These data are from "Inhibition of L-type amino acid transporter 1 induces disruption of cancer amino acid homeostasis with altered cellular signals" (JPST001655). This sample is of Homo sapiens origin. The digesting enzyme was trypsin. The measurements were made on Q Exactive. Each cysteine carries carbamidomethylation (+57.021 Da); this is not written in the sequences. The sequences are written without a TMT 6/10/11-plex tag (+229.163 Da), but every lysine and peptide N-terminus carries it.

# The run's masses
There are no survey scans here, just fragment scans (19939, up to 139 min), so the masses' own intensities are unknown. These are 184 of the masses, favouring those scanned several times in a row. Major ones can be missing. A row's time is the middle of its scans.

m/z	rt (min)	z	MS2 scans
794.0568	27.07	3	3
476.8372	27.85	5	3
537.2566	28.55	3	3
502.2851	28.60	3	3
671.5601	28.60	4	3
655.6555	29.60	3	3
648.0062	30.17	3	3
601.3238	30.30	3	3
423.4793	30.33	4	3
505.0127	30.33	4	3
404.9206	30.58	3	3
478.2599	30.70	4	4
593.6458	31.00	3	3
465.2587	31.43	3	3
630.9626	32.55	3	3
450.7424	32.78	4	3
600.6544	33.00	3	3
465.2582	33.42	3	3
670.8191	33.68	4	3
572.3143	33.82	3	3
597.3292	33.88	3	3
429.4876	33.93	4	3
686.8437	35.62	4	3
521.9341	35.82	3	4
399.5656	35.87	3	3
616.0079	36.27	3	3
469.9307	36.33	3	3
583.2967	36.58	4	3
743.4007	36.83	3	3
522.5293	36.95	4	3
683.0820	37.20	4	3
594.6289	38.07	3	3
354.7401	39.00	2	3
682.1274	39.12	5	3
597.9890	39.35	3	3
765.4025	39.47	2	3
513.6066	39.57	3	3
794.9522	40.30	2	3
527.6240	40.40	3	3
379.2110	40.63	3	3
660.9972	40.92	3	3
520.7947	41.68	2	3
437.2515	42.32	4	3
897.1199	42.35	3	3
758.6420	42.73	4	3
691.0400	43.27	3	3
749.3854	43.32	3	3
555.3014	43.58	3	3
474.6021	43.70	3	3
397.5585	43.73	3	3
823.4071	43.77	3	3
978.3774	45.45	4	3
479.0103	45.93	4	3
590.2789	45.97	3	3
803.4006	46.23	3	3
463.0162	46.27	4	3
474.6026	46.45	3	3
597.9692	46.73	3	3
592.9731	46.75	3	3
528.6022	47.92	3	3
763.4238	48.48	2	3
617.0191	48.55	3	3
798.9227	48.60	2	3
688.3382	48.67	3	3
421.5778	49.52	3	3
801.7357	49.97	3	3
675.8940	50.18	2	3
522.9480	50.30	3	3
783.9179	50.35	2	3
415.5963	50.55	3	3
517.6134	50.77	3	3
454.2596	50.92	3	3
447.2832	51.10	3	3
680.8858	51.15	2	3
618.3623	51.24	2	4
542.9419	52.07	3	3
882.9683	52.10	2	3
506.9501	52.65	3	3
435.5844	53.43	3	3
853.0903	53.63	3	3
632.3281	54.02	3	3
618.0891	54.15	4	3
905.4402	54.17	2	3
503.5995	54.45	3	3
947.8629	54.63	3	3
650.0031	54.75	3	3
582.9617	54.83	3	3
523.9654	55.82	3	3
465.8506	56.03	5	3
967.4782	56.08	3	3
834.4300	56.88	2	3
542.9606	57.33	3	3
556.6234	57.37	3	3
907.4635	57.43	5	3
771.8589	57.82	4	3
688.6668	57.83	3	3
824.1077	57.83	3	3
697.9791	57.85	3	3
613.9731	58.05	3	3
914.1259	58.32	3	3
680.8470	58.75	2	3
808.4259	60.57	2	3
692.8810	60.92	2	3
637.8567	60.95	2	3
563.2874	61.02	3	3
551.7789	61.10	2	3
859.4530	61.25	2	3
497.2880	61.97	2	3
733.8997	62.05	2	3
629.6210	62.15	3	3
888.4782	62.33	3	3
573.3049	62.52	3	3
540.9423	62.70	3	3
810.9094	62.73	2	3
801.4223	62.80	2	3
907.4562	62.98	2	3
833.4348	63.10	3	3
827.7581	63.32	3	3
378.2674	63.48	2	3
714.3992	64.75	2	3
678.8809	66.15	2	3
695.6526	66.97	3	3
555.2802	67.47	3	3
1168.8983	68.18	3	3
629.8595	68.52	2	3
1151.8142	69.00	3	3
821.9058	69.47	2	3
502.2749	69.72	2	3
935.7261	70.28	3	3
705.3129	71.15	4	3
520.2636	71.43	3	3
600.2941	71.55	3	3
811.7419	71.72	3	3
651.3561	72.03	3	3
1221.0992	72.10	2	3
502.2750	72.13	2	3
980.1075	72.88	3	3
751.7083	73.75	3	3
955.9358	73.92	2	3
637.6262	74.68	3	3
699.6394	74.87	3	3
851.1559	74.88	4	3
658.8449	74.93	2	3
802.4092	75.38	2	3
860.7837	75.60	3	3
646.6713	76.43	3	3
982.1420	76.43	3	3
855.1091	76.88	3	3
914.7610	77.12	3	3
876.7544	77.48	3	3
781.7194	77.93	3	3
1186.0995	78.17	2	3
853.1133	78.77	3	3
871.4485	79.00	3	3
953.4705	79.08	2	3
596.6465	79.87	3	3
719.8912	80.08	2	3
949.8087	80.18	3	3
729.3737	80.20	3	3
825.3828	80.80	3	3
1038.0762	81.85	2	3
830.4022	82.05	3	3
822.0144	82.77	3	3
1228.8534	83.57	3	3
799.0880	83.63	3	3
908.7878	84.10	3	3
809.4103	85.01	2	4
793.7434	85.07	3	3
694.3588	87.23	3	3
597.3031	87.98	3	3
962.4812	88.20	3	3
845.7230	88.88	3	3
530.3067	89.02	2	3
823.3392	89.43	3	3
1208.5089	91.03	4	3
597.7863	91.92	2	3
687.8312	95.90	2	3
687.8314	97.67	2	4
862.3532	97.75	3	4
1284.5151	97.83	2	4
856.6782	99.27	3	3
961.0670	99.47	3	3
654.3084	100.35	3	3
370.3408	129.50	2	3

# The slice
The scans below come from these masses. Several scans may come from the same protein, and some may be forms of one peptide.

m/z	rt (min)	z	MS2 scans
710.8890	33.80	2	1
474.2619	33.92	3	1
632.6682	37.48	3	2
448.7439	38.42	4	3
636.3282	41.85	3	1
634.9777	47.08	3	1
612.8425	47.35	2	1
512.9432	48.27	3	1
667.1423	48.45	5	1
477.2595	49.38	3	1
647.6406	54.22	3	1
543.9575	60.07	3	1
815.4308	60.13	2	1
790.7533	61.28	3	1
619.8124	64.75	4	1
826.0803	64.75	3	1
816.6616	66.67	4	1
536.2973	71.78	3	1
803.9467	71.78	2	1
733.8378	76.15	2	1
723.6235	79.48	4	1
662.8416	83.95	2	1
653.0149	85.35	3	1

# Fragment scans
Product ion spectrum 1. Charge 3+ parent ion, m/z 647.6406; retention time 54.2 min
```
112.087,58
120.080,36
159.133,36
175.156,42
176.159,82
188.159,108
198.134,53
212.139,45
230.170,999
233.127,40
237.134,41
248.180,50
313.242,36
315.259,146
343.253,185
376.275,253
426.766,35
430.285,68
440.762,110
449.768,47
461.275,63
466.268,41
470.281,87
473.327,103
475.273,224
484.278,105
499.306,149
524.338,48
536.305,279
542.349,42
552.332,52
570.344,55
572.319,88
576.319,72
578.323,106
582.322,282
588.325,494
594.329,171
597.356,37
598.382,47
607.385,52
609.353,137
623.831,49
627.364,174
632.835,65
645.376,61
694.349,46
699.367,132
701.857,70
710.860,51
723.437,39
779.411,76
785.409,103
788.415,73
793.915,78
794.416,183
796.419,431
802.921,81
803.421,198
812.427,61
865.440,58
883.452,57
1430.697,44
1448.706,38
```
Likeliest peptide: LSS[Phospho]AGPRS[Phospho]PYCK
Confidence in the match: high
Protein: ATPase family AAA domain-containing protein 2 (ATAD2, Q6PL18)
Peak identities:
```
112.087,58 [imm(R-17)]
120.080,36 [?]
159.133,36 [?]
175.156,42 [?]
176.159,82 [?]
188.159,108 [?]
198.134,53 [?]
212.139,45 [?]
230.170,999 [whole tag]
233.127,40 [?]
237.134,41 [?]
248.180,50 [?]
313.242,36 [?]
315.259,146 [a1]
343.253,185 [b1]
376.275,253 [y1]
426.766,35 [?]
430.285,68 [b2]
440.762,110 [b7-98(2+)]
449.768,47 [?]
461.275,63 [?]
466.268,41 [?]
470.281,87 [?]
473.327,103 [?]
475.273,224 [?]
484.278,105 [?]
499.306,149 [b3-98]
524.338,48 [?]
536.305,279 [y2]
542.349,42 [?]
552.332,52 [?]
570.344,55 [b4-98]
572.319,88 [?]
576.319,72 [?]
578.323,106 [?]
582.322,282 [?]
588.325,494 [?]
594.329,171 [?]
597.356,37 [?]
598.382,47 [?]
607.385,52 [?]
609.353,137 [?]
623.831,49 [y9-98(2+)]
627.364,174 [b5-98]
632.835,65 [?]
645.376,61 [?]
694.349,46 [?]
699.367,132 [y3]
701.857,70 [?]
710.860,51 [?]
723.437,39 [?]
779.411,76 [?]
785.409,103 [?]
788.415,73 [?]
793.915,78 [?]
794.416,183 [?]
796.419,431 [y4]
802.921,81 [?]
803.421,198 [?]
812.427,61 [?]
865.440,58 [y5-98]
883.452,57 [?]
1430.697,44 [?]
1448.706,38 [?]
```

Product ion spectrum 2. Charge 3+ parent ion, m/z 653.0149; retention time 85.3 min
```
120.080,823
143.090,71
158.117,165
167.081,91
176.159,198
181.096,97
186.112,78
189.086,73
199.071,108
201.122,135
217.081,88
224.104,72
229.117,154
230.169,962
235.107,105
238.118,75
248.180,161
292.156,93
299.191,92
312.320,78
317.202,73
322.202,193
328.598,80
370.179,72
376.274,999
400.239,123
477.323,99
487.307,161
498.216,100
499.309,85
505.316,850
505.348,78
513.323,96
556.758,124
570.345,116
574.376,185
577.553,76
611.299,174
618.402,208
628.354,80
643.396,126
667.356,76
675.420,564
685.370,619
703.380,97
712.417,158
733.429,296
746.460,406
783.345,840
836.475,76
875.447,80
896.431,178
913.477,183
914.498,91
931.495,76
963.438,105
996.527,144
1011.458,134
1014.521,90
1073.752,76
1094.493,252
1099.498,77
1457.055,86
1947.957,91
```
Likeliest peptide: ST[Phospho]LGDLDTVAGLEK
Confidence in the match: medium
Other contenders: S[Phospho]TLGDLDTVAGLEK (very low)
Protein: Isoform 2 of Myomegalin (PDE4DIP, Q5VU43-2) (or a close relative)
Peak identities (top candidate):
```
120.080,823 [?]
143.090,71 [?]
158.117,165 [?]
167.081,91 [?]
176.159,198 [?]
181.096,97 [?]
186.112,78 [?]
189.086,73 [int. DT-28]
199.071,108 [int. DT-18]
201.122,135 [int. TV]
217.081,88 [int. DT]
224.104,72 [?]
229.117,154 [int. DL]
230.169,962 [whole tag]
235.107,105 [?]
238.118,75 [?]
248.180,161 [?]
292.156,93 [?]
299.191,92 [?]
312.320,78 [?]
317.202,73 [b1]
322.202,193 [?]
328.598,80 [?]
370.179,72 [?]
376.274,999 [y1]
400.239,123 [b2-98]
477.323,99 [?]
487.307,161 [y2-18]
498.216,100 [b2]
499.309,85 [?]
505.316,850 [y2]
505.348,78 [?]
513.323,96 [b3-98]
556.758,124 [?]
570.345,116 [b4-98]
574.376,185 [?]
577.553,76 [?]
611.299,174 [b3]
618.402,208 [y3]
628.354,80 [?]
643.396,126 [?]
667.356,76 [?]
675.420,564 [y4]
685.370,619 [b5-98]
703.380,97 [?]
712.417,158 [?]
733.429,296 [?]
746.460,406 [y5]
783.345,840 [b5]
836.475,76 [?]
875.447,80 [?]
896.431,178 [b6]
913.477,183 [b7-98]
914.498,91 [?]
931.495,76 [?]
963.438,105 [?]
996.527,144 [?]
1011.458,134 [b7]
1014.521,90 [b8-98]
1073.752,76 [?]
1094.493,252 [b8-18]
1099.498,77 [?]
1457.055,86 [?]
1947.957,91 [?]
```

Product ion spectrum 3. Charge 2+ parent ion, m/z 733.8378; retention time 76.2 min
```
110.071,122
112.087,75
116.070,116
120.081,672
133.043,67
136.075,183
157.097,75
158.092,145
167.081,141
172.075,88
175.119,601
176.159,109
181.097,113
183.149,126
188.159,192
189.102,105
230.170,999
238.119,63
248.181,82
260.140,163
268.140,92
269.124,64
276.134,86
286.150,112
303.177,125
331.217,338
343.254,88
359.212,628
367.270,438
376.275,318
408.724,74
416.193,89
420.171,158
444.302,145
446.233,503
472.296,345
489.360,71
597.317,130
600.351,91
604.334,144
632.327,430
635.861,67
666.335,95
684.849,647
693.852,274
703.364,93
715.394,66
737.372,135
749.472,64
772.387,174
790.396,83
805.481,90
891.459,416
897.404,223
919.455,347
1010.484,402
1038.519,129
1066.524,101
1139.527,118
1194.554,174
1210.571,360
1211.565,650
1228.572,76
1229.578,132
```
Likeliest peptide: ELCAS[Phospho]FFQR
Confidence in the match: high
Protein: Structure-specific endonuclease subunit SLX4 (SLX4, Q8IY92)
Peak identities:
```
110.071,122 [?]
112.087,75 [imm(R-17)]
116.070,116 [?]
120.081,672 [imm(F)]
133.043,67 [imm(C(cam))]
136.075,183 [?]
157.097,75 [?]
158.092,145 [y1-17]
167.081,141 [?]
172.075,88 [?]
175.119,601 [y1]
176.159,109 [?]
181.097,113 [?]
183.149,126 [?]
188.159,192 [?]
189.102,105 [?]
230.170,999 [whole tag]
238.119,63 [?]
248.181,82 [?]
260.140,163 [?]
268.140,92 [?]
269.124,64 [?]
276.134,86 [int. FQ]
286.150,112 [y2-17]
303.177,125 [y2]
331.217,338 [a1]
343.254,88 [?]
359.212,628 [b1]
367.270,438 [?]
376.275,318 [?]
408.724,74 [?]
416.193,89 [?]
420.171,158 [?]
444.302,145 [a2]
446.233,503 [?]
472.296,345 [b2]
489.360,71 [?]
597.317,130 [y4]
600.351,91 [?]
604.334,144 [a3]
632.327,430 [b3]
635.861,67 [?]
666.335,95 [y5-98]
684.849,647 [precursor-98(2+)]
693.852,274 [?]
703.364,93 [b4]
715.394,66 [?]
737.372,135 [y6-98]
749.472,64 [?]
772.387,174 [b5-98]
790.396,83 [?]
805.481,90 [?]
891.459,416 [?]
897.404,223 [y7-98]
919.455,347 [b6-98]
1010.484,402 [y8-98]
1038.519,129 [?]
1066.524,101 [b7-98]
1139.527,118 [?]
1194.554,174 [?]
1210.571,360 [?]
1211.565,650 [?]
1228.572,76 [?]
1229.578,132 [?]
```

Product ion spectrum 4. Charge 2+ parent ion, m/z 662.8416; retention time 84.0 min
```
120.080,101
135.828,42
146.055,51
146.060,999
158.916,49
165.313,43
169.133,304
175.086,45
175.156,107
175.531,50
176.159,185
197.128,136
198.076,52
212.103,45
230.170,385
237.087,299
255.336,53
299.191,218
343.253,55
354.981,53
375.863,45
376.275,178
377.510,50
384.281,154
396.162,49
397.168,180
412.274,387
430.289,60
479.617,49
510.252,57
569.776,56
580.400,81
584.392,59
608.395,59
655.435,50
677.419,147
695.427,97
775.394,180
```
Likeliest peptide: no reliable match

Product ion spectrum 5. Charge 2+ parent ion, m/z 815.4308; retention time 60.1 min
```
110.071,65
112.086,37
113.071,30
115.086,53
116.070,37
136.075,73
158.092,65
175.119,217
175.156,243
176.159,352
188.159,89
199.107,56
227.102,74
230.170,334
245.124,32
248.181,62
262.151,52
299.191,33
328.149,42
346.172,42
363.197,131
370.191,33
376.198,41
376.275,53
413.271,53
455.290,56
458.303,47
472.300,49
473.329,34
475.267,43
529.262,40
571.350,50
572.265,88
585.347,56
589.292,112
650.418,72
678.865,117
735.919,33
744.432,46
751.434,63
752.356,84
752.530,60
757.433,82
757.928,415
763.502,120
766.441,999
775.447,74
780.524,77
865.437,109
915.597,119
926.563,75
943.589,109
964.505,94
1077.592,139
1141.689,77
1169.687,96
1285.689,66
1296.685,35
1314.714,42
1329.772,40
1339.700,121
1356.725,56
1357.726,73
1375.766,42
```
Likeliest peptide: S[Phospho]RLVLYPETSR
Confidence in the match: high
Protein: Torsin-4A (TOR4A, Q9NXH8)
Peak identities:
```
110.071,65 [?]
112.086,37 [imm(R-17)]
113.071,30 [?]
115.086,53 [?]
116.070,37 [?]
136.075,73 [imm(Y)]
158.092,65 [y1-17]
175.119,217 [y1]
175.156,243 [?]
176.159,352 [?]
188.159,89 [?]
199.107,56 [int. PE-28]
227.102,74 [int. PE]
230.170,334 [whole tag]
245.124,32 [y2-17]
248.181,62 [?]
262.151,52 [y2]
299.191,33 [?]
328.149,42 [int. PET]
346.172,42 [y3-17]
363.197,131 [y3]
370.191,33 [?]
376.198,41 [?]
376.275,53 [?]
413.271,53 [?]
455.290,56 [b2-98]
458.303,47 [?]
472.300,49 [b6-98(2+)]
473.329,34 [?]
475.267,43 [?]
529.262,40 [?]
571.350,50 [?]
572.265,88 [y5-17]
585.347,56 [b8-98(2+)]
589.292,112 [y5]
650.418,72 [?]
678.865,117 [?]
735.919,33 [?]
744.432,46 [?]
751.434,63 [?]
752.356,84 [y6]
752.530,60 [?]
757.433,82 [?]
757.928,415 [?]
763.502,120 [?]
766.441,999 [precursor-98(2+)]
775.447,74 [?]
780.524,77 [b5-98]
865.437,109 [y7]
915.597,119 [?]
926.563,75 [?]
943.589,109 [b6-98]
964.505,94 [y8]
1077.592,139 [y9]
1141.689,77 [?]
1169.687,96 [b8-98]
1285.689,66 [?]
1296.685,35 [?]
1314.714,42 [?]
1329.772,40 [?]
1339.700,121 [?]
1356.725,56 [?]
1357.726,73 [?]
1375.766,42 [?]
```

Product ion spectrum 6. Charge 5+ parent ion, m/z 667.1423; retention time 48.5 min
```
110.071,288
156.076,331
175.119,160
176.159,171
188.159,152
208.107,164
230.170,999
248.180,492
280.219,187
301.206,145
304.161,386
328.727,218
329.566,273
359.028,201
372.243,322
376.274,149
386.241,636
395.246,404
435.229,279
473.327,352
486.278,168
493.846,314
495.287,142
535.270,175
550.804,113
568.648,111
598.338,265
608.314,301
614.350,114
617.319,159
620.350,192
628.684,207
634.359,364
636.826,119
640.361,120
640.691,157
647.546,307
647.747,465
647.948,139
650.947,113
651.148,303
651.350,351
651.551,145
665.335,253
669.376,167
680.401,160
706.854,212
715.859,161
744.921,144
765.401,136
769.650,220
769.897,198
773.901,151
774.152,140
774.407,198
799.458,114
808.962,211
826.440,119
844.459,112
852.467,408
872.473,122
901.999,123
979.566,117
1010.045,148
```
Likeliest peptide: not identified

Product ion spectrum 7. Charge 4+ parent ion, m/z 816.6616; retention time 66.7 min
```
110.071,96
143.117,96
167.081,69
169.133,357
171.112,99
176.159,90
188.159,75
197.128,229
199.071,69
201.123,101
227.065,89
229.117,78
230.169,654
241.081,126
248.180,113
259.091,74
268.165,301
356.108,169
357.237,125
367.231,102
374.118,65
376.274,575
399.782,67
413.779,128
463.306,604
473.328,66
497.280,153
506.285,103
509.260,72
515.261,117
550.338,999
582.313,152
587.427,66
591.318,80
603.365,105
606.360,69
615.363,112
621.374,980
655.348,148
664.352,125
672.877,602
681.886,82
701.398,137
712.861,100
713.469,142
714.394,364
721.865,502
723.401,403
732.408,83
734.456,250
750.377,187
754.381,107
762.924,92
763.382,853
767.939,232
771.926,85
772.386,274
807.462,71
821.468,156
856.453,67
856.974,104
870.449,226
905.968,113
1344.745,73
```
Likeliest peptide: KGS[Phospho]ISSTQDTPVAVEEDCSLASSK
Confidence in the match: high
Protein: Membrane-associated phosphatidylinositol transfer protein 3 (PITPNM3, Q9BZ71)
Peak identities:
```
110.071,96 [?]
143.117,96 [int. VA-28]
167.081,69 [?]
169.133,357 [int. PV-28]
171.112,99 [int. VA]
176.159,90 [?]
188.159,75 [?]
197.128,229 [int. PV]
199.071,69 [?]
201.123,101 [int. IS]
227.065,89 [?]
229.117,78 [int. VE]
230.169,654 [whole tag]
241.081,126 [int. EE-18]
248.180,113 [?]
259.091,74 [int. EE]
268.165,301 [int. PVA]
356.108,169 [int. EED-18]
357.237,125 [b3-98(2+)]
367.231,102 [int. PVAV]
374.118,65 [int. EED]
376.274,575 [y1]
399.782,67 [?]
413.779,128 [b4-98(2+)]
463.306,604 [y2]
473.328,66 [?]
497.280,153 [b5-18(2+)]
506.285,103 [b5(2+)]
509.260,72 [?]
515.261,117 [?]
550.338,999 [y3]
582.313,152 [?]
587.427,66 [b1]
591.318,80 [b7-18(2+)]
603.365,105 [y4-18]
606.360,69 [?]
615.363,112 [b8-98(2+)]
621.374,980 [y4]
655.348,148 [b8-18(2+)]
664.352,125 [b8(2+)]
672.877,602 [b9-98(2+)]
681.886,82 [?]
701.398,137 [?]
712.861,100 [b9-18(2+)]
713.469,142 [b3-98]
714.394,364 [?]
721.865,502 [b9(2+)]
723.401,403 [b10-98(2+)]
732.408,83 [?]
734.456,250 [y5]
750.377,187 [?]
754.381,107 [?]
762.924,92 [?]
763.382,853 [b10-18(2+)]
767.939,232 [?]
771.926,85 [b11-98(2+)]
772.386,274 [b10(2+)]
807.462,71 [?]
821.468,156 [b12-98(2+)]
856.453,67 [?]
856.974,104 [b13-98(2+)]
870.449,226 [b12(2+)]
905.968,113 [b13(2+)]
1344.745,73 [b9-98]
```

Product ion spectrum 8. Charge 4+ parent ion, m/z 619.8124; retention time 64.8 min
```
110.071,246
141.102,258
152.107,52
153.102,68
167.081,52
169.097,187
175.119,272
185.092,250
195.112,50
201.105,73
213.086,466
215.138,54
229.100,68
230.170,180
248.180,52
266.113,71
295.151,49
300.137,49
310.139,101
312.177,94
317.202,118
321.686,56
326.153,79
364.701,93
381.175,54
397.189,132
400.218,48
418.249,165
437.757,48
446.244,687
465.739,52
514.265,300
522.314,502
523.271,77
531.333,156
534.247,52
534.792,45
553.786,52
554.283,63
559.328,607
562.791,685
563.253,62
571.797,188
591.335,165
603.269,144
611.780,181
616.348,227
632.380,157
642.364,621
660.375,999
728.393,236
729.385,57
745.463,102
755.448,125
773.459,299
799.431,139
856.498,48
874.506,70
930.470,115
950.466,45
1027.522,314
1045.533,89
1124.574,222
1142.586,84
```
Likeliest peptide: SELTLTPDPAPPMAHS[Phospho]PLHR
Confidence in the match: high
Protein: Sphingosine kinase 2 (SPHK2, Q9NRA0)
Peak identities:
```
110.071,246 [imm(H)]
141.102,258 [int. PA-28]
152.107,52 [?]
153.102,68 [?]
167.081,52 [?]
169.097,187 [int. PA]
175.119,272 [y1]
185.092,250 [int. PD-28]
195.112,50 [int. PP]
201.105,73 [int. PM-28]
213.086,466 [int. PD]
215.138,54 [int. LT]
229.100,68 [int. PM]
230.170,180 [whole tag]
248.180,52 [?]
266.113,71 [?]
295.151,49 [y2-17]
300.137,49 [int. PMA]
310.139,101 [int. PDP]
312.177,94 [y2]
317.202,118 [b1]
321.686,56 [?]
326.153,79 [int. PPM]
364.701,93 [y6-98(2+)]
381.175,54 [int. PDPA]
397.189,132 [int. APPM]
400.218,48 [y7-98(2+)]
418.249,165 [a2]
437.757,48 [?]
446.244,687 [b2]
465.739,52 [y8-98(2+)]
514.265,300 [y9-98(2+)]
522.314,502 [y4]
523.271,77 [?]
531.333,156 [a3]
534.247,52 [int. PPMAH]
534.792,45 [?]
553.786,52 [?]
554.283,63 [?]
559.328,607 [b3]
562.791,685 [y10-98(2+)]
563.253,62 [y9(2+)]
571.797,188 [?]
591.335,165 [y5-98]
603.269,144 [y10-17(2+)]
611.780,181 [y10(2+)]
616.348,227 [?]
632.380,157 [a4]
642.364,621 [b4-18]
660.375,999 [b4]
728.393,236 [y6-98]
729.385,57 [?]
745.463,102 [a5]
755.448,125 [b5-18]
773.459,299 [b5]
799.431,139 [y7-98]
856.498,48 [b6-18]
874.506,70 [b6]
930.470,115 [y8-98]
950.466,45 [?]
1027.522,314 [y9-98]
1045.533,89 [?]
1124.574,222 [y10-98]
1142.586,84 [?]
```

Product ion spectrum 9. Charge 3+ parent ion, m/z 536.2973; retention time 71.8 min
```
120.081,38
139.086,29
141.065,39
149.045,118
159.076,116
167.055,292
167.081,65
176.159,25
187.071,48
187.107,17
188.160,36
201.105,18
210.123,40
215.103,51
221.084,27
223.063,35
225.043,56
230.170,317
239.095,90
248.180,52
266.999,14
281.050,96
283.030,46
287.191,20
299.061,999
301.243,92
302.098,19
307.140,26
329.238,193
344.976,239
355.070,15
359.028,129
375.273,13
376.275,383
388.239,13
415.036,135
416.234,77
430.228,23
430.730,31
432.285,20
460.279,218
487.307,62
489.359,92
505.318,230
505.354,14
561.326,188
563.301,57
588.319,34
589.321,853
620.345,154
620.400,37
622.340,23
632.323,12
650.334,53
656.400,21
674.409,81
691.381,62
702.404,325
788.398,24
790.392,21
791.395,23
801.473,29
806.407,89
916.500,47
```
Likeliest peptide: VMEIVDADEK
Confidence in the match: high
Protein: FACT complex subunit SPT16 (SUPT16H, Q9Y5B9)
Peak identities:
```
120.081,38 [?]
139.086,29 [?]
141.065,39 [?]
149.045,118 [?]
159.076,116 [int. DA-28]
167.055,292 [?]
167.081,65 [?]
176.159,25 [?]
187.071,48 [int. DA]
187.107,17 [int. VD-28]
188.160,36 [?]
201.105,18 [?]
210.123,40 [?]
215.103,51 [int. VD]
221.084,27 [?]
223.063,35 [?]
225.043,56 [?]
230.170,317 [whole tag]
239.095,90 [?]
248.180,52 [?]
266.999,14 [?]
281.050,96 [?]
283.030,46 [?]
287.191,20 [?]
299.061,999 [?]
301.243,92 [a1]
302.098,19 [int. DAD]
307.140,26 [?]
329.238,193 [b1]
344.976,239 [?]
355.070,15 [?]
359.028,129 [?]
375.273,13 [?]
376.275,383 [y1]
388.239,13 [?]
415.036,135 [?]
416.234,77 [?]
430.228,23 [?]
430.730,31 [?]
432.285,20 [a2]
460.279,218 [b2]
487.307,62 [y2-18]
489.359,92 [?]
505.318,230 [y2]
505.354,14 [?]
561.326,188 [a3]
563.301,57 [?]
588.319,34 [?]
589.321,853 [b3]
620.345,154 [y3]
620.400,37 [?]
622.340,23 [?]
632.323,12 [?]
650.334,53 [?]
656.400,21 [?]
674.409,81 [a4]
691.381,62 [y4]
702.404,325 [b4]
788.398,24 [y5-18]
790.392,21 [?]
791.395,23 [?]
801.473,29 [b5]
806.407,89 [y5]
916.500,47 [b6]
```

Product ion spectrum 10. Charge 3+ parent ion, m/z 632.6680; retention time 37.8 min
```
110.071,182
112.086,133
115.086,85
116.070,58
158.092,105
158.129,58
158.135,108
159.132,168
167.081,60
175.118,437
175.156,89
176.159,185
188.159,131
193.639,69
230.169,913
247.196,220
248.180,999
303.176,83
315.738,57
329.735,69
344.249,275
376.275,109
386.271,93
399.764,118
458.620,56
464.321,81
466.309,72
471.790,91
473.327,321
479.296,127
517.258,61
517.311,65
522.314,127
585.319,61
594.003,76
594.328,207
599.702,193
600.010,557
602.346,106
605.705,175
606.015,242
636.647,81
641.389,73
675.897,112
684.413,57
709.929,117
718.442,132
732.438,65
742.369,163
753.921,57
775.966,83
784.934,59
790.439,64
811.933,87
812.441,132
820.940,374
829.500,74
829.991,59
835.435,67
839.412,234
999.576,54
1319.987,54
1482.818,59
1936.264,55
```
Likeliest peptide: no reliable match

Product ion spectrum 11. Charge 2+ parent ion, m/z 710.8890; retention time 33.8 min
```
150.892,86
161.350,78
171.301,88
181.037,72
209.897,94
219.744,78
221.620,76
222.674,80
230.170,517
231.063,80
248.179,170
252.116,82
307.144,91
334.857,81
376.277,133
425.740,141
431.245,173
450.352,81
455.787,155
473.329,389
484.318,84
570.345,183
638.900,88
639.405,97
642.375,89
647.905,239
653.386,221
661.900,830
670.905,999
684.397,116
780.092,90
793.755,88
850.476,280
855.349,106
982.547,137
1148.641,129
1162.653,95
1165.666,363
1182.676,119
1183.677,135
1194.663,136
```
Likeliest peptide: NSPRPS[Phospho]PK
Confidence in the match: high
Protein: SLAIN motif-containing protein 2 (SLAIN2, Q9P270)
Peak identities:
```
150.892,86 [?]
161.350,78 [?]
171.301,88 [?]
181.037,72 [?]
209.897,94 [?]
219.744,78 [?]
221.620,76 [?]
222.674,80 [?]
230.170,517 [whole tag]
231.063,80 [?]
248.179,170 [?]
252.116,82 [?]
307.144,91 [?]
334.857,81 [?]
376.277,133 [y1]
425.740,141 [b6-98(2+)]
431.245,173 [b2]
450.352,81 [?]
455.787,155 [?]
473.329,389 [y2]
484.318,84 [?]
570.345,183 [?]
638.900,88 [?]
639.405,97 [y4-98]
642.375,89 [?]
647.905,239 [?]
653.386,221 [?]
661.900,830 [precursor-98(2+)]
670.905,999 [?]
684.397,116 [b4]
780.092,90 [?]
793.755,88 [?]
850.476,280 [b6-98]
855.349,106 [?]
982.547,137 [?]
1148.641,129 [?]
1162.653,95 [?]
1165.666,363 [?]
1182.676,119 [?]
1183.677,135 [?]
1194.663,136 [?]
```

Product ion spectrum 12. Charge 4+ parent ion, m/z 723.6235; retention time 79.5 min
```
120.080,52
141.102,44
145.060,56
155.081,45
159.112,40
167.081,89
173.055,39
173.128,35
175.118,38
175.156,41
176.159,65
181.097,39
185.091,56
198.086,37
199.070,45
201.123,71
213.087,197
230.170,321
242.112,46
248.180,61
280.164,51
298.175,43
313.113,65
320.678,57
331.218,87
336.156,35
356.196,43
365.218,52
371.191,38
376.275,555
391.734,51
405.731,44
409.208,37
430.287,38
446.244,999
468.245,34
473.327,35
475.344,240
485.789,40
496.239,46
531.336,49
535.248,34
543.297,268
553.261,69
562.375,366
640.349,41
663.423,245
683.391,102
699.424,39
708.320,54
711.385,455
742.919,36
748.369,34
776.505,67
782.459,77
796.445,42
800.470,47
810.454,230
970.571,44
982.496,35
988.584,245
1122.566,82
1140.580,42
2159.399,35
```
Likeliest peptide: TDPPAVN[Deamidated]GAS[Phospho]LGPSISEPDLTSVK
Confidence in the match: fairly high
Protein: Tyrosine-protein phosphatase non-receptor type 14 (PTPN14, Q15678)
Peak identities:
```
120.080,52 [?]
141.102,44 [?]
145.060,56 [int. N[Deamidated]G-28]
155.081,45 [int. GP]
159.112,40 [?]
167.081,89 [int. PS-18]
173.055,39 [int. N[Deamidated]G]
173.128,35 [int. SI-28]
175.118,38 [?]
175.156,41 [?]
176.159,65 [?]
181.097,39 [?]
185.091,56 [int. PS]
198.086,37 [?]
199.070,45 [?]
201.123,71 [int. SI]
213.087,197 [int. DP]
230.170,321 [whole tag]
242.112,46 [int. GPS]
248.180,61 [?]
280.164,51 [int. PSI-18]
298.175,43 [int. PSI]
313.113,65 [?]
320.678,57 [?]
331.218,87 [b1]
336.156,35 [?]
356.196,43 [?]
365.218,52 [int. PPAV]
371.191,38 [?]
376.275,555 [y1]
391.734,51 [?]
405.731,44 [?]
409.208,37 [?]
430.287,38 [?]
446.244,999 [b2]
468.245,34 [?]
473.327,35 [?]
475.344,240 [y2]
485.789,40 [y7-18(2+)]
496.239,46 [?]
531.336,49 [?]
535.248,34 [?]
543.297,268 [b3]
553.261,69 [?]
562.375,366 [y3]
640.349,41 [b4]
663.423,245 [y4]
683.391,102 [a5]
699.424,39 [?]
708.320,54 [?]
711.385,455 [b5]
742.919,36 [?]
748.369,34 [?]
776.505,67 [y5]
782.459,77 [a6]
796.445,42 [?]
800.470,47 [?]
810.454,230 [b6]
970.571,44 [y7-18]
982.496,35 [b8]
988.584,245 [y7]
1122.566,82 [b10-98]
1140.580,42 [?]
2159.399,35 [?]
```

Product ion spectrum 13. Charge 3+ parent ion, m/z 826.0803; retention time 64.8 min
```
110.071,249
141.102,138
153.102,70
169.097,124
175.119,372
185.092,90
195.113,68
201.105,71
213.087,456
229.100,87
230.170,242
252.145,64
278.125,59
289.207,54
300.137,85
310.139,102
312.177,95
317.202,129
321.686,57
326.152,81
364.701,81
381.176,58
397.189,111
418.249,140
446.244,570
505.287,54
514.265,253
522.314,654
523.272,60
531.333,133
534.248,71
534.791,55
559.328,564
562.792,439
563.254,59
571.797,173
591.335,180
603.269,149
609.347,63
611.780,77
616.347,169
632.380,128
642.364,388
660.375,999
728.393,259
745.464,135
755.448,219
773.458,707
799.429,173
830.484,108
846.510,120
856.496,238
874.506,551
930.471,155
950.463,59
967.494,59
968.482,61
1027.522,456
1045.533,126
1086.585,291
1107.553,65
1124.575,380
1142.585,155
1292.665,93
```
Same neutral mass as scan 8, at another charge and at about the same time. Shared peaks include that scan's b4, b5, b6, y1, y2, y4, y9(2+) and y10(2+).
Likeliest peptide: SELTLTPDPAPPMAHS[Phospho]PLHR
Confidence in the match: high
Protein: Sphingosine kinase 2 (SPHK2, Q9NRA0)
Peak identities:
```
110.071,249 [imm(H)]
141.102,138 [int. PA-28]
153.102,70 [?]
169.097,124 [int. PA]
175.119,372 [y1]
185.092,90 [int. PD-28]
195.113,68 [int. PP]
201.105,71 [int. PM-28]
213.087,456 [int. PD]
229.100,87 [int. PM]
230.170,242 [whole tag]
252.145,64 [?]
278.125,59 [?]
289.207,54 [a1]
300.137,85 [int. PMA]
310.139,102 [int. PDP]
312.177,95 [y2]
317.202,129 [b1]
321.686,57 [?]
326.152,81 [int. PPM]
364.701,81 [y6-98(2+)]
381.176,58 [int. PDPA]
397.189,111 [int. APPM]
418.249,140 [a2]
446.244,570 [b2]
505.287,54 [y4-17]
514.265,253 [y9-98(2+)]
522.314,654 [y4]
523.272,60 [?]
531.333,133 [a3]
534.248,71 [int. PPMAH]
534.791,55 [?]
559.328,564 [b3]
562.792,439 [y10-98(2+)]
563.254,59 [y9(2+)]
571.797,173 [?]
591.335,180 [y5-98]
603.269,149 [y10-17(2+)]
609.347,63 [?]
611.780,77 [y10(2+)]
616.347,169 [?]
632.380,128 [a4]
642.364,388 [b4-18]
660.375,999 [b4]
728.393,259 [y6-98]
745.464,135 [a5]
755.448,219 [b5-18]
773.458,707 [b5]
799.429,173 [y7-98]
830.484,108 [?]
846.510,120 [a6]
856.496,238 [b6-18]
874.506,551 [b6]
930.471,155 [y8-98]
950.463,59 [?]
967.494,59 [?]
968.482,61 [?]
1027.522,456 [y9-98]
1045.533,126 [?]
1086.585,291 [b8]
1107.553,65 [?]
1124.575,380 [y10-98]
1142.585,155 [?]
1292.665,93 [y12-98]
```

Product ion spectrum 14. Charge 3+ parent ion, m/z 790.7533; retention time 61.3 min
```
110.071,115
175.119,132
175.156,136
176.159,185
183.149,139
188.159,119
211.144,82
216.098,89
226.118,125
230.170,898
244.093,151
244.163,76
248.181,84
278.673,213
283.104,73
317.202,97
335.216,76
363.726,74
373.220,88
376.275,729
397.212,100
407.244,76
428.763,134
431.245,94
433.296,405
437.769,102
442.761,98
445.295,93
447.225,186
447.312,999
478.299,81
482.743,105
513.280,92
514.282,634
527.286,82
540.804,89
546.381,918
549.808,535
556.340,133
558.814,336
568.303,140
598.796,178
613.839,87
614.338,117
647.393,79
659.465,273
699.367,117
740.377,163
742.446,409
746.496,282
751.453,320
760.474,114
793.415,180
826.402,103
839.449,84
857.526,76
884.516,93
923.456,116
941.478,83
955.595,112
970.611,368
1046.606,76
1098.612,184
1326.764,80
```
Likeliest peptide: TRS[Phospho]IGSAVDQGNESIVAK
Confidence in the match: fairly high
Other contenders: T[Phospho]RSIGSAVDQGNESIVAK (very low)
Protein: Rac GTPase-activating protein 1 (RACGAP1, Q9H0H5)
Peak identities (top candidate):
```
110.071,115 [?]
175.119,132 [?]
175.156,136 [?]
176.159,185 [?]
183.149,139 [?]
188.159,119 [?]
211.144,82 [?]
216.098,89 [int. GSA]
226.118,125 [?]
230.170,898 [whole tag]
244.093,151 [int. DQ]
244.163,76 [b2(2+)]
248.181,84 [?]
278.673,213 [b3-98(2+)]
283.104,73 [?]
317.202,97 [?]
335.216,76 [b4-98(2+)]
363.726,74 [b5-98(2+)]
373.220,88 [?]
376.275,729 [y1]
397.212,100 [?]
407.244,76 [b6-98(2+)]
428.763,134 [?]
431.245,94 [?]
433.296,405 [?]
437.769,102 [?]
442.761,98 [b7-98(2+)]
445.295,93 [?]
447.225,186 [b6-18(2+)]
447.312,999 [y2]
478.299,81 [?]
482.743,105 [b7-18(2+)]
513.280,92 [?]
514.282,634 [?]
527.286,82 [?]
540.804,89 [?]
546.381,918 [y3]
549.808,535 [b9-98(2+)]
556.340,133 [b3-98]
558.814,336 [?]
568.303,140 [?]
598.796,178 [b9(2+)]
613.839,87 [b10-98(2+)]
614.338,117 [b10-98(2+) iso1]
647.393,79 [?]
659.465,273 [y4]
699.367,117 [b12-98(2+)]
740.377,163 [?]
742.446,409 [?]
746.496,282 [y5]
751.453,320 [?]
760.474,114 [?]
793.415,180 [y14-18(2+)]
826.402,103 [?]
839.449,84 [?]
857.526,76 [y6-18]
884.516,93 [b7-98]
923.456,116 [?]
941.478,83 [?]
955.595,112 [?]
970.611,368 [?]
1046.606,76 [y8]
1098.612,184 [b9-98]
1326.764,80 [?]
```

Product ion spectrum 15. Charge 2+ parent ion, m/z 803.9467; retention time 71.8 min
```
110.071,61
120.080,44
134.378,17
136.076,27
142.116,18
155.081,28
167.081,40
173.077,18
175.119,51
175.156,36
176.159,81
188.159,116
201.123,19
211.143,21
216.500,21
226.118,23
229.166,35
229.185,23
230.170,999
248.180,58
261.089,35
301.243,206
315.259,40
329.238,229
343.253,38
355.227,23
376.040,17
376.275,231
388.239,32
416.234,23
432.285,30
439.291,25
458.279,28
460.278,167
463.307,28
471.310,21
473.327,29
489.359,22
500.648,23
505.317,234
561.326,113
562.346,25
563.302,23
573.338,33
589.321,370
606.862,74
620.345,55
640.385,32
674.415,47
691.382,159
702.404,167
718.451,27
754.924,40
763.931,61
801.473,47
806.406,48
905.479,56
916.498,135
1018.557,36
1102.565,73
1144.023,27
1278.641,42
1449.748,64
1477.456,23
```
Same neutral mass as scan 9, at another charge and at about the same time. The peaks in common include scan 9's b4, b5, b6, y1, y2, y3, y4 and y5.
Likeliest peptide: VMEIVDADEK
Confidence in the match: fairly high
Protein: FACT complex subunit SPT16 (SUPT16H, Q9Y5B9)
Peak identities:
```
110.071,61 [?]
120.080,44 [?]
134.378,17 [?]
136.076,27 [?]
142.116,18 [?]
155.081,28 [?]
167.081,40 [?]
173.077,18 [?]
175.119,51 [?]
175.156,36 [?]
176.159,81 [?]
188.159,116 [?]
201.123,19 [?]
211.143,21 [?]
216.500,21 [?]
226.118,23 [?]
229.166,35 [?]
229.185,23 [?]
230.170,999 [whole tag]
248.180,58 [?]
261.089,35 [int. ME]
301.243,206 [a1]
315.259,40 [?]
329.238,229 [b1]
343.253,38 [?]
355.227,23 [?]
376.040,17 [?]
376.275,231 [y1]
388.239,32 [?]
416.234,23 [?]
432.285,30 [a2]
439.291,25 [?]
458.279,28 [?]
460.278,167 [b2]
463.307,28 [?]
471.310,21 [?]
473.327,29 [?]
489.359,22 [?]
500.648,23 [?]
505.317,234 [y2]
561.326,113 [a3]
562.346,25 [?]
563.302,23 [?]
573.338,33 [?]
589.321,370 [b3]
606.862,74 [?]
620.345,55 [y3]
640.385,32 [?]
674.415,47 [a4]
691.382,159 [y4]
702.404,167 [b4]
718.451,27 [?]
754.924,40 [?]
763.931,61 [?]
801.473,47 [b5]
806.406,48 [y5]
905.479,56 [y6]
916.498,135 [b6]
1018.557,36 [y7]
1102.565,73 [b8]
1144.023,27 [?]
1278.641,42 [y9]
1449.748,64 [?]
1477.456,23 [?]
```

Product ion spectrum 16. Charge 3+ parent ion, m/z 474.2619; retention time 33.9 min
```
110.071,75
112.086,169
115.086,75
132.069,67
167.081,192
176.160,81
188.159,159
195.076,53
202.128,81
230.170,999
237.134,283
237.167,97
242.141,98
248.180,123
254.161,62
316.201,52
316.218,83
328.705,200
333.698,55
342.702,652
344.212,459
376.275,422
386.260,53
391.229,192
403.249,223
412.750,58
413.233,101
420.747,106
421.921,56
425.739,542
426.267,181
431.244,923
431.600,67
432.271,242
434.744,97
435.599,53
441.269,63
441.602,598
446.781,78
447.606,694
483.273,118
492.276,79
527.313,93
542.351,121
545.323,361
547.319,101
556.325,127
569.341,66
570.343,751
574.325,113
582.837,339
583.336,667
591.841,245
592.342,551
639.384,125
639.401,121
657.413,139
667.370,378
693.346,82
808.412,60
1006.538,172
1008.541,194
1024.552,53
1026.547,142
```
Likeliest peptide: NSPRPS[Phospho]PK
Confidence in the match: high
Protein: SLAIN motif-containing protein 2 (SLAIN2, Q9P270)
Peak identities:
```
110.071,75 [?]
112.086,169 [imm(R-17)]
115.086,75 [?]
132.069,67 [?]
167.081,192 [?]
176.160,81 [?]
188.159,159 [?]
195.076,53 [?]
202.128,81 [?]
230.170,999 [whole tag]
237.134,283 [?]
237.167,97 [y2(2+)]
242.141,98 [?]
248.180,123 [?]
254.161,62 [?]
316.201,52 [?]
316.218,83 [a1]
328.705,200 [?]
333.698,55 [b4-18(2+)]
342.702,652 [b4(2+)]
344.212,459 [b1]
376.275,422 [y1]
386.260,53 [?]
391.229,192 [b5(2+)]
403.249,223 [a2]
412.750,58 [?]
413.233,101 [b2-18]
420.747,106 [?]
421.921,56 [?]
425.739,542 [b6-98(2+)]
426.267,181 [?]
431.244,923 [b2]
431.600,67 [?]
432.271,242 [?]
434.744,97 [?]
435.599,53 [?]
441.269,63 [?]
441.602,598 [precursor-98(3+)]
446.781,78 [y6-98(2+)]
447.606,694 [?]
483.273,118 [?]
492.276,79 [?]
527.313,93 [?]
542.351,121 [y3-98]
545.323,361 [?]
547.319,101 [?]
556.325,127 [?]
569.341,66 [?]
570.343,751 [?]
574.325,113 [?]
582.837,339 [?]
583.336,667 [?]
591.841,245 [?]
592.342,551 [?]
639.384,125 [?]
639.401,121 [y4-98]
657.413,139 [?]
667.370,378 [b4-17]
693.346,82 [?]
808.412,60 [?]
1006.538,172 [?]
1008.541,194 [?]
1024.552,53 [?]
1026.547,142 [?]
```

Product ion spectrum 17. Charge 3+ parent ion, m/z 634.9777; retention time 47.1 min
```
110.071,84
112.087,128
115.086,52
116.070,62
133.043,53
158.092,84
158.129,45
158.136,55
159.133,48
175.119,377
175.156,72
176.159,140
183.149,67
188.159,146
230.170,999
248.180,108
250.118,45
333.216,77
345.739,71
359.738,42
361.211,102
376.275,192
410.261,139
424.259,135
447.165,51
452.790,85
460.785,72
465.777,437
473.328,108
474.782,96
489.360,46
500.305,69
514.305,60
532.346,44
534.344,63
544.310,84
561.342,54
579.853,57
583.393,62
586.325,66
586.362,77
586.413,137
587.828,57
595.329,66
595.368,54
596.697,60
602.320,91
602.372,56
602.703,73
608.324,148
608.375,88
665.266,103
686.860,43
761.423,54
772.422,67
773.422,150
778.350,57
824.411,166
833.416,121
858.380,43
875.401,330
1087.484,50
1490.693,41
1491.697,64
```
Likeliest peptide: MKET[Phospho]PLSNCER
Confidence in the match: high
Protein: Exosome complex component RRP45 (EXOSC9, Q06265)
Peak identities:
```
110.071,84 [?]
112.087,128 [imm(R-17)]
115.086,52 [?]
116.070,62 [?]
133.043,53 [imm(C(cam))]
158.092,84 [y1-17]
158.129,45 [?]
158.136,55 [?]
159.133,48 [?]
175.119,377 [y1]
175.156,72 [?]
176.159,140 [?]
183.149,67 [?]
188.159,146 [?]
230.170,999 [whole tag]
248.180,108 [?]
250.118,45 [?]
333.216,77 [a1]
345.739,71 [?]
359.738,42 [b2(2+)]
361.211,102 [b1]
376.275,192 [?]
410.261,139 [?]
424.259,135 [b3(2+)]
447.165,51 [y3-17]
452.790,85 [?]
460.785,72 [?]
465.777,437 [b4-98(2+)]
473.328,108 [?]
474.782,96 [?]
489.360,46 [?]
500.305,69 [?]
514.305,60 [b5-98(2+)]
532.346,44 [?]
534.344,63 [?]
544.310,84 [?]
561.342,54 [?]
579.853,57 [?]
583.393,62 [?]
586.325,66 [?]
586.362,77 [?]
586.413,137 [?]
587.828,57 [?]
595.329,66 [?]
595.368,54 [?]
596.697,60 [?]
602.320,91 [precursor-98(3+)]
602.372,56 [?]
602.703,73 [?]
608.324,148 [?]
608.375,88 [?]
665.266,103 [y5]
686.860,43 [?]
761.423,54 [?]
772.422,67 [?]
773.422,150 [?]
778.350,57 [y6]
824.411,166 [?]
833.416,121 [?]
858.380,43 [y7-17]
875.401,330 [y7]
1087.484,50 [y9-98]
1490.693,41 [?]
1491.697,64 [?]
```

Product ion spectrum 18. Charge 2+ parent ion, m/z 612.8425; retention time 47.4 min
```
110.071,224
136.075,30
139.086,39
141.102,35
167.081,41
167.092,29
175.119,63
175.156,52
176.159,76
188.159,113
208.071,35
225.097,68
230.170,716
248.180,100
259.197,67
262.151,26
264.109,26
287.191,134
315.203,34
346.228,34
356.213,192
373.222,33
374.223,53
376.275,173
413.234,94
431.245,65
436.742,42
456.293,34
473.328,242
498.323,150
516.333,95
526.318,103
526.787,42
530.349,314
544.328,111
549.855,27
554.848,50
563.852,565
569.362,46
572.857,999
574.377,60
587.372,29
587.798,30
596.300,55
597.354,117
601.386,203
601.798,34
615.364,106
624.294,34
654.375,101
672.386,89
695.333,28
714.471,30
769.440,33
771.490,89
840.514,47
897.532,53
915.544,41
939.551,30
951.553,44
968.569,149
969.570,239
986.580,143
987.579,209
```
Likeliest peptide: GS[Phospho]GLAGPK
Confidence in the match: high
Protein: Actin-binding protein WASF2 (WASF2, Q9Y6W5)
Peak identities:
```
110.071,224 [?]
136.075,30 [?]
139.086,39 [?]
141.102,35 [?]
167.081,41 [?]
167.092,29 [?]
175.119,63 [?]
175.156,52 [?]
176.159,76 [?]
188.159,113 [?]
208.071,35 [?]
225.097,68 [?]
230.170,716 [whole tag]
248.180,100 [?]
259.197,67 [a1]
262.151,26 [?]
264.109,26 [?]
287.191,134 [b1]
315.203,34 [?]
346.228,34 [?]
356.213,192 [b2-98]
373.222,33 [?]
374.223,53 [?]
376.275,173 [y1]
413.234,94 [b3-98]
431.245,65 [?]
436.742,42 [?]
456.293,34 [?]
473.328,242 [y2]
498.323,150 [?]
516.333,95 [?]
526.318,103 [b4-98]
526.787,42 [?]
530.349,314 [y3]
544.328,111 [?]
549.855,27 [?]
554.848,50 [?]
563.852,565 [precursor-98(2+)]
569.362,46 [?]
572.857,999 [?]
574.377,60 [?]
587.372,29 [?]
587.798,30 [?]
596.300,55 [a4]
597.354,117 [b5-98]
601.386,203 [y4]
601.798,34 [?]
615.364,106 [?]
624.294,34 [b4]
654.375,101 [b6-98]
672.386,89 [?]
695.333,28 [b5]
714.471,30 [y5]
769.440,33 [?]
771.490,89 [y6]
840.514,47 [y7-98]
897.532,53 [?]
915.544,41 [?]
939.551,30 [?]
951.553,44 [?]
968.569,149 [?]
969.570,239 [?]
986.580,143 [?]
987.579,209 [?]
```

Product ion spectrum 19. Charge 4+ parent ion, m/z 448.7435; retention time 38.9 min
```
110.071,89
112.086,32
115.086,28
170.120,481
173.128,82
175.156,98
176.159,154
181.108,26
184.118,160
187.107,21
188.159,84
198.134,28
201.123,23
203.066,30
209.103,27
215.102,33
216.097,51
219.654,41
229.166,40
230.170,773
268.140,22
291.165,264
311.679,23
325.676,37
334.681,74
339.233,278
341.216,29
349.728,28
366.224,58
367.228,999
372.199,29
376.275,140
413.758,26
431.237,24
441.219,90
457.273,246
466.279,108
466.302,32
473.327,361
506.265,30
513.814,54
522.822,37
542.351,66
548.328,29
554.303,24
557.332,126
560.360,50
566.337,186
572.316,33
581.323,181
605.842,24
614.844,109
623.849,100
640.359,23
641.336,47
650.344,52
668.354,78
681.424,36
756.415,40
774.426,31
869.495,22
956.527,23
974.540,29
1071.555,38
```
Likeliest peptide: HVDSLSQRS[Phospho]PK
Confidence in the match: fairly high
Other contenders: HVDSLS[Phospho]QRSPK (very low)
Protein: Septin-9 (SEPTIN9, Q9UHD8)
Peak identities (top candidate):
```
110.071,89 [imm(H)]
112.086,32 [imm(R-17)]
115.086,28 [?]
170.120,481 [?]
173.128,82 [int. SL-28]
175.156,98 [?]
176.159,154 [?]
181.108,26 [?]
184.118,160 [b1(2+)]
187.107,21 [int. VD-28]
188.159,84 [?]
198.134,28 [?]
201.123,23 [int. SL]
203.066,30 [int. DS]
209.103,27 [?]
215.102,33 [int. VD]
216.097,51 [int. SQ]
219.654,41 [?]
229.166,40 [?]
230.170,773 [whole tag]
268.140,22 [?]
291.165,264 [b3(2+)]
311.679,23 [?]
325.676,37 [b4-18(2+)]
334.681,74 [b4(2+)]
339.233,278 [a1]
341.216,29 [?]
349.728,28 [y4-98(2+)]
366.224,58 [?]
367.228,999 [b1]
372.199,29 [int. SQR]
376.275,140 [y1]
413.758,26 [y5-98(2+)]
431.237,24 [?]
441.219,90 [?]
457.273,246 [y6-98(2+)]
466.279,108 [?]
466.302,32 [?]
473.327,361 [y2]
506.265,30 [y6(2+)]
513.814,54 [y7-98(2+)]
522.822,37 [?]
542.351,66 [y3-98]
548.328,29 [?]
554.303,24 [?]
557.332,126 [y8-98(2+)]
560.360,50 [?]
566.337,186 [?]
572.316,33 [?]
581.323,181 [b3]
605.842,24 [?]
614.844,109 [y9-98(2+)]
623.849,100 [?]
640.359,23 [a4]
641.336,47 [?]
650.344,52 [b4-18]
668.354,78 [b4]
681.424,36 [?]
756.415,40 [?]
774.426,31 [?]
869.495,22 [?]
956.527,23 [?]
974.540,29 [?]
1071.555,38 [?]
```

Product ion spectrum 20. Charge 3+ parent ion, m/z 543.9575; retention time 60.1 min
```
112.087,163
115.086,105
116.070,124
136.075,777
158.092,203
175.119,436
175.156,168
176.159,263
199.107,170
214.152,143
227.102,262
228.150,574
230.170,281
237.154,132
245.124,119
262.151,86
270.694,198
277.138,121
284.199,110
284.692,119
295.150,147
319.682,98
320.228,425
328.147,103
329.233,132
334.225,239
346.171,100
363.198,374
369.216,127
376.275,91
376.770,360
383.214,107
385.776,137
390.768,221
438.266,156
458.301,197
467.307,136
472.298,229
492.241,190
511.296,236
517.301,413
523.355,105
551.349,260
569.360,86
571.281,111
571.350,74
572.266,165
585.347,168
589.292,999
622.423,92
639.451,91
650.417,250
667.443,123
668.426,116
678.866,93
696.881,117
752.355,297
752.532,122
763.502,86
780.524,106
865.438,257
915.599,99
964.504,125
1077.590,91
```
Same neutral mass as scan 5, at another charge and at about the same time. Shared peaks include scan 5's y1, y2, y3, y5, y6, y7, y8 and y9.
Likeliest peptide: S[Phospho]RLVLYPETSR
Confidence in the match: high
Protein: Torsin-4A (TOR4A, Q9NXH8)
Peak identities:
```
112.087,163 [imm(R-17)]
115.086,105 [?]
116.070,124 [?]
136.075,777 [imm(Y)]
158.092,203 [y1-17]
175.119,436 [y1]
175.156,168 [?]
176.159,263 [?]
199.107,170 [int. PE-28]
214.152,143 [?]
227.102,262 [int. PE]
228.150,574 [b2-98(2+)]
230.170,281 [whole tag]
237.154,132 [?]
245.124,119 [y2-17]
262.151,86 [y2]
270.694,198 [?]
277.138,121 [b2(2+)]
284.199,110 [?]
284.692,119 [b3-98(2+)]
295.150,147 [y5(2+)]
319.682,98 [?]
320.228,425 [?]
328.147,103 [int. PET]
329.233,132 [?]
334.225,239 [b4-98(2+)]
346.171,100 [y3-17]
363.198,374 [y3]
369.216,127 [?]
376.275,91 [?]
376.770,360 [?]
383.214,107 [b4(2+)]
385.776,137 [?]
390.768,221 [b5-98(2+)]
438.266,156 [?]
458.301,197 [?]
467.307,136 [?]
472.298,229 [b6-98(2+)]
492.241,190 [y4]
511.296,236 [precursor-98(3+)]
517.301,413 [?]
523.355,105 [?]
551.349,260 [?]
569.360,86 [?]
571.281,111 [y5-18]
571.350,74 [?]
572.266,165 [y5-17]
585.347,168 [b8-98(2+)]
589.292,999 [y5]
622.423,92 [?]
639.451,91 [?]
650.417,250 [?]
667.443,123 [b4-98]
668.426,116 [?]
678.866,93 [?]
696.881,117 [?]
752.355,297 [y6]
752.532,122 [?]
763.502,86 [?]
780.524,106 [b5-98]
865.438,257 [y7]
915.599,99 [?]
964.504,125 [y8]
1077.590,91 [y9]
```

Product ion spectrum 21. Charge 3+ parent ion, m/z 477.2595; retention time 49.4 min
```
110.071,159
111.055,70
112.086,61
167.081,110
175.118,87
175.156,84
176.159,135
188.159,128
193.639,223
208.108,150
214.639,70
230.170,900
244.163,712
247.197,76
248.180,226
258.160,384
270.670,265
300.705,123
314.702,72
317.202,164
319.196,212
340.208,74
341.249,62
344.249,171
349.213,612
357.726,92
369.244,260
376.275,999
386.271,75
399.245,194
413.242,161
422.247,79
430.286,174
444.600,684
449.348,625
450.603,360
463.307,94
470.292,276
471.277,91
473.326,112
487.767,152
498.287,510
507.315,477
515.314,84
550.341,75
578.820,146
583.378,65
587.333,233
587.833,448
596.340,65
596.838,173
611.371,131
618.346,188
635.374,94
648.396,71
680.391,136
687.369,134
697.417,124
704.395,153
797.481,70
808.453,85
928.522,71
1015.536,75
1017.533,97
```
Likeliest peptide: RELS[Phospho]QMK
Confidence in the match: high
Protein: Protein WWC2 (WWC2, Q6AWC2)
Peak identities:
```
110.071,159 [?]
111.055,70 [?]
112.086,61 [imm(R-17)]
167.081,110 [?]
175.118,87 [?]
175.156,84 [?]
176.159,135 [?]
188.159,128 [?]
193.639,223 [b1(2+)]
208.108,150 [?]
214.639,70 [?]
230.170,900 [whole tag]
244.163,712 [?]
247.197,76 [?]
248.180,226 [?]
258.160,384 [b2(2+)]
270.670,265 [?]
300.705,123 [?]
314.702,72 [b3(2+)]
317.202,164 [?]
319.196,212 [?]
340.208,74 [?]
341.249,62 [?]
344.249,171 [?]
349.213,612 [b4-98(2+)]
357.726,92 [?]
369.244,260 [?]
376.275,999 [y1]
386.271,75 [b1]
399.245,194 [?]
413.242,161 [b5-98(2+)]
422.247,79 [?]
430.286,174 [?]
444.600,684 [precursor-98(3+)]
449.348,625 [?]
450.603,360 [?]
463.307,94 [?]
470.292,276 [?]
471.277,91 [?]
473.326,112 [?]
487.767,152 [?]
498.287,510 [b2-17]
507.315,477 [y2]
515.314,84 [b2]
550.341,75 [?]
578.820,146 [?]
583.378,65 [?]
587.333,233 [?]
587.833,448 [?]
596.340,65 [?]
596.838,173 [?]
611.371,131 [b3-17]
618.346,188 [y3-17]
635.374,94 [y3]
648.396,71 [?]
680.391,136 [?]
687.369,134 [?]
697.417,124 [b4-98]
704.395,153 [y4-98]
797.481,70 [?]
808.453,85 [?]
928.522,71 [?]
1015.536,75 [?]
1017.533,97 [?]
```

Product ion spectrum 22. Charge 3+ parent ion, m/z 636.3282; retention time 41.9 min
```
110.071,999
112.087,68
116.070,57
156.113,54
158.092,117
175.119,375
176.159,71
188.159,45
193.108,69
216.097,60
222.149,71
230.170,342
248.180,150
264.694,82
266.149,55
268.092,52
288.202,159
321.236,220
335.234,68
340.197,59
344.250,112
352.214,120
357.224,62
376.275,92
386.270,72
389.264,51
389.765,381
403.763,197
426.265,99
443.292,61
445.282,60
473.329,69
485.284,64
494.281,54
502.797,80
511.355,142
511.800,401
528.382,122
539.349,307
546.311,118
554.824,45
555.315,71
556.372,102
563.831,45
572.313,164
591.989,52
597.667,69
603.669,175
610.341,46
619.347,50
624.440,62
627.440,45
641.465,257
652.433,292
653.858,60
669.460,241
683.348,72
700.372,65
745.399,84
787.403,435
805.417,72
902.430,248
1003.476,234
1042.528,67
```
Likeliest peptide: RGILHTDSQSQS[Phospho]LR
Confidence in the match: medium
Other contenders: RGILHTDSQS[Phospho]QSLR (very low)
Protein: Tyrosine-protein phosphatase non-receptor type 14 (PTPN14, Q15678)
Peak identities (top candidate):
```
110.071,999 [imm(H)]
112.087,68 [imm(R-17)]
116.070,57 [?]
156.113,54 [?]
158.092,117 [y1-17]
175.119,375 [y1]
176.159,71 [?]
188.159,45 [?]
193.108,69 [?]
216.097,60 [int. SQ]
222.149,71 [b2(2+)]
230.170,342 [whole tag]
248.180,150 [?]
264.694,82 [?]
266.149,55 [?]
268.092,52 [?]
288.202,159 [y2]
321.236,220 [?]
335.234,68 [b4(2+)]
340.197,59 [?]
344.250,112 [?]
352.214,120 [?]
357.224,62 [y3-98]
376.275,92 [?]
386.270,72 [b1]
389.264,51 [?]
389.765,381 [?]
403.763,197 [b5(2+)]
426.265,99 [b2-17]
443.292,61 [b2]
445.282,60 [b6-18(2+)]
473.329,69 [?]
485.284,64 [y4-98]
494.281,54 [?]
502.797,80 [b7-18(2+)]
511.355,142 [?]
511.800,401 [b7(2+)]
528.382,122 [a3]
539.349,307 [b3-17]
546.311,118 [b8-18(2+)]
554.824,45 [?]
555.315,71 [b8(2+)]
556.372,102 [b3]
563.831,45 [?]
572.313,164 [y5-98]
591.989,52 [?]
597.667,69 [?]
603.669,175 [precursor-98(3+)]
610.341,46 [b9-18(2+)]
619.347,50 [b9(2+)]
624.440,62 [?]
627.440,45 [?]
641.465,257 [a4]
652.433,292 [b4-17]
653.858,60 [b10-18(2+)]
669.460,241 [b4]
683.348,72 [?]
700.372,65 [y6-98]
745.399,84 [?]
787.403,435 [y7-98]
805.417,72 [?]
902.430,248 [y8-98]
1003.476,234 [y9-98]
1042.528,67 [?]
```

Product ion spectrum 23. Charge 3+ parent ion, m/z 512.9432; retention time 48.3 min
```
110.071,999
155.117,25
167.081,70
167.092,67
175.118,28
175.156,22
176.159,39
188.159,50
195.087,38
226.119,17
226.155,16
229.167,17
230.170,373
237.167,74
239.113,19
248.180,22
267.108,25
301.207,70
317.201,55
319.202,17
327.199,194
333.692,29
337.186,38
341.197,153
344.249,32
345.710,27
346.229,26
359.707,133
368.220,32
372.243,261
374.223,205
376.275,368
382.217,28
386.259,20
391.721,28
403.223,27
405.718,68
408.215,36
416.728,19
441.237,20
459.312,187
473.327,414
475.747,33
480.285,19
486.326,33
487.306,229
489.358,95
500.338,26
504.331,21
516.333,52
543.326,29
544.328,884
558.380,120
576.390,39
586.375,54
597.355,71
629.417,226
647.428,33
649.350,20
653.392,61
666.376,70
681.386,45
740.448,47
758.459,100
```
Likeliest peptide: SGIGHEAS[Phospho]LK
Confidence in the match: high
Protein: G patch domain-containing protein 11 (GPATCH11, Q8N954)
Peak identities:
```
110.071,999 [imm(H)]
155.117,25 [?]
167.081,70 [?]
167.092,67 [int. GH-28]
175.118,28 [?]
175.156,22 [?]
176.159,39 [?]
188.159,50 [?]
195.087,38 [int. GH]
226.119,17 [?]
226.155,16 [?]
229.167,17 [?]
230.170,373 [whole tag]
237.167,74 [?]
239.113,19 [int. HE-28]
248.180,22 [?]
267.108,25 [int. HE]
301.207,70 [?]
317.201,55 [b1]
319.202,17 [?]
327.199,194 [?]
333.692,29 [?]
337.186,38 [?]
341.197,153 [b5(2+)]
344.249,32 [?]
345.710,27 [?]
346.229,26 [a2]
359.707,133 [?]
368.220,32 [?]
372.243,261 [?]
374.223,205 [b2]
376.275,368 [y1]
382.217,28 [?]
386.259,20 [?]
391.721,28 [?]
403.223,27 [?]
405.718,68 [b6(2+)]
408.215,36 [?]
416.728,19 [?]
441.237,20 [b7(2+)]
459.312,187 [a3]
473.327,414 [?]
475.747,33 [b8-98(2+)]
480.285,19 [precursor-98(3+)]
486.326,33 [?]
487.306,229 [b3]
489.358,95 [y2]
500.338,26 [?]
504.331,21 [?]
516.333,52 [a4]
543.326,29 [?]
544.328,884 [b4]
558.380,120 [y3-98]
576.390,39 [?]
586.375,54 [?]
597.355,71 [?]
629.417,226 [y4-98]
647.428,33 [?]
649.350,20 [?]
653.392,61 [a5]
666.376,70 [?]
681.386,45 [b5]
740.448,47 [?]
758.459,100 [y5-98]
```

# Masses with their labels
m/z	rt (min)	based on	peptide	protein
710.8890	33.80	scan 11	NSPRPS[Phospho]PK	SLAIN2
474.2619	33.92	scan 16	NSPRPS[Phospho]PK	SLAIN2
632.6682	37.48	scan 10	no label	-
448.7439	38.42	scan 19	HVDSLSQRS[Phospho]PK (site uncertain)	SEPTIN9
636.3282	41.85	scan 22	RGILHTDSQSQS[Phospho]LR (site uncertain)	PTPN14
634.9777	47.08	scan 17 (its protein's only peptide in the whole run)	MKET[Phospho]PLSNCER	EXOSC9 (rests on one peptide)
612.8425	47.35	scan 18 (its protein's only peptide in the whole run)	GS[Phospho]GLAGPK	WASF2 (rests on one peptide)
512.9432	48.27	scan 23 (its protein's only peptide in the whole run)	SGIGHEAS[Phospho]LK	GPATCH11 (rests on one peptide)
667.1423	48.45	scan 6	no label	-
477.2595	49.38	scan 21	RELS[Phospho]QMK	WWC2
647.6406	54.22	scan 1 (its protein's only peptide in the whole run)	LSS[Phospho]AGPRS[Phospho]PYCK	ATAD2 (rests on one peptide)
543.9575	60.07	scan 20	S[Phospho]RLVLYPETSR	TOR4A
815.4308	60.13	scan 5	S[Phospho]RLVLYPETSR	TOR4A
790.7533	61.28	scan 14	TRS[Phospho]IGSAVDQGNESIVAK (site uncertain)	RACGAP1
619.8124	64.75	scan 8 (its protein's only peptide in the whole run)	SELTLTPDPAPPMAHS[Phospho]PLHR	SPHK2 (rests on one peptide)
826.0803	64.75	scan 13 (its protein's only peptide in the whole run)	SELTLTPDPAPPMAHS[Phospho]PLHR	SPHK2 (rests on one peptide)
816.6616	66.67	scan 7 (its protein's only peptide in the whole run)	KGS[Phospho]ISSTQDTPVAVEEDCSLASSK	PITPNM3 (rests on one peptide)
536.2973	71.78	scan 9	VMEIVDADEK	SUPT16H
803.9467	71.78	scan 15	VMEIVDADEK	SUPT16H
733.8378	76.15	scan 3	ELCAS[Phospho]FFQR	SLX4
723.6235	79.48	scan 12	TDPPAVN[Deamidated]GAS[Phospho]LGPSISEPDLTSVK	PTPN14
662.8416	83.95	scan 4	no label	-
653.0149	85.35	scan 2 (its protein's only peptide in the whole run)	ST[Phospho]LGDLDTVAGLEK (site uncertain)	PDE4DIP (or a close relative) (rests on one peptide)

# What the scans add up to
- Scans 12 and 22: 2 peptides of Tyrosine-protein phosphatase non-receptor type 14 (PTPN14, Q15678). These scans cover residues 454-467 and 794-817 of its 1187 residues.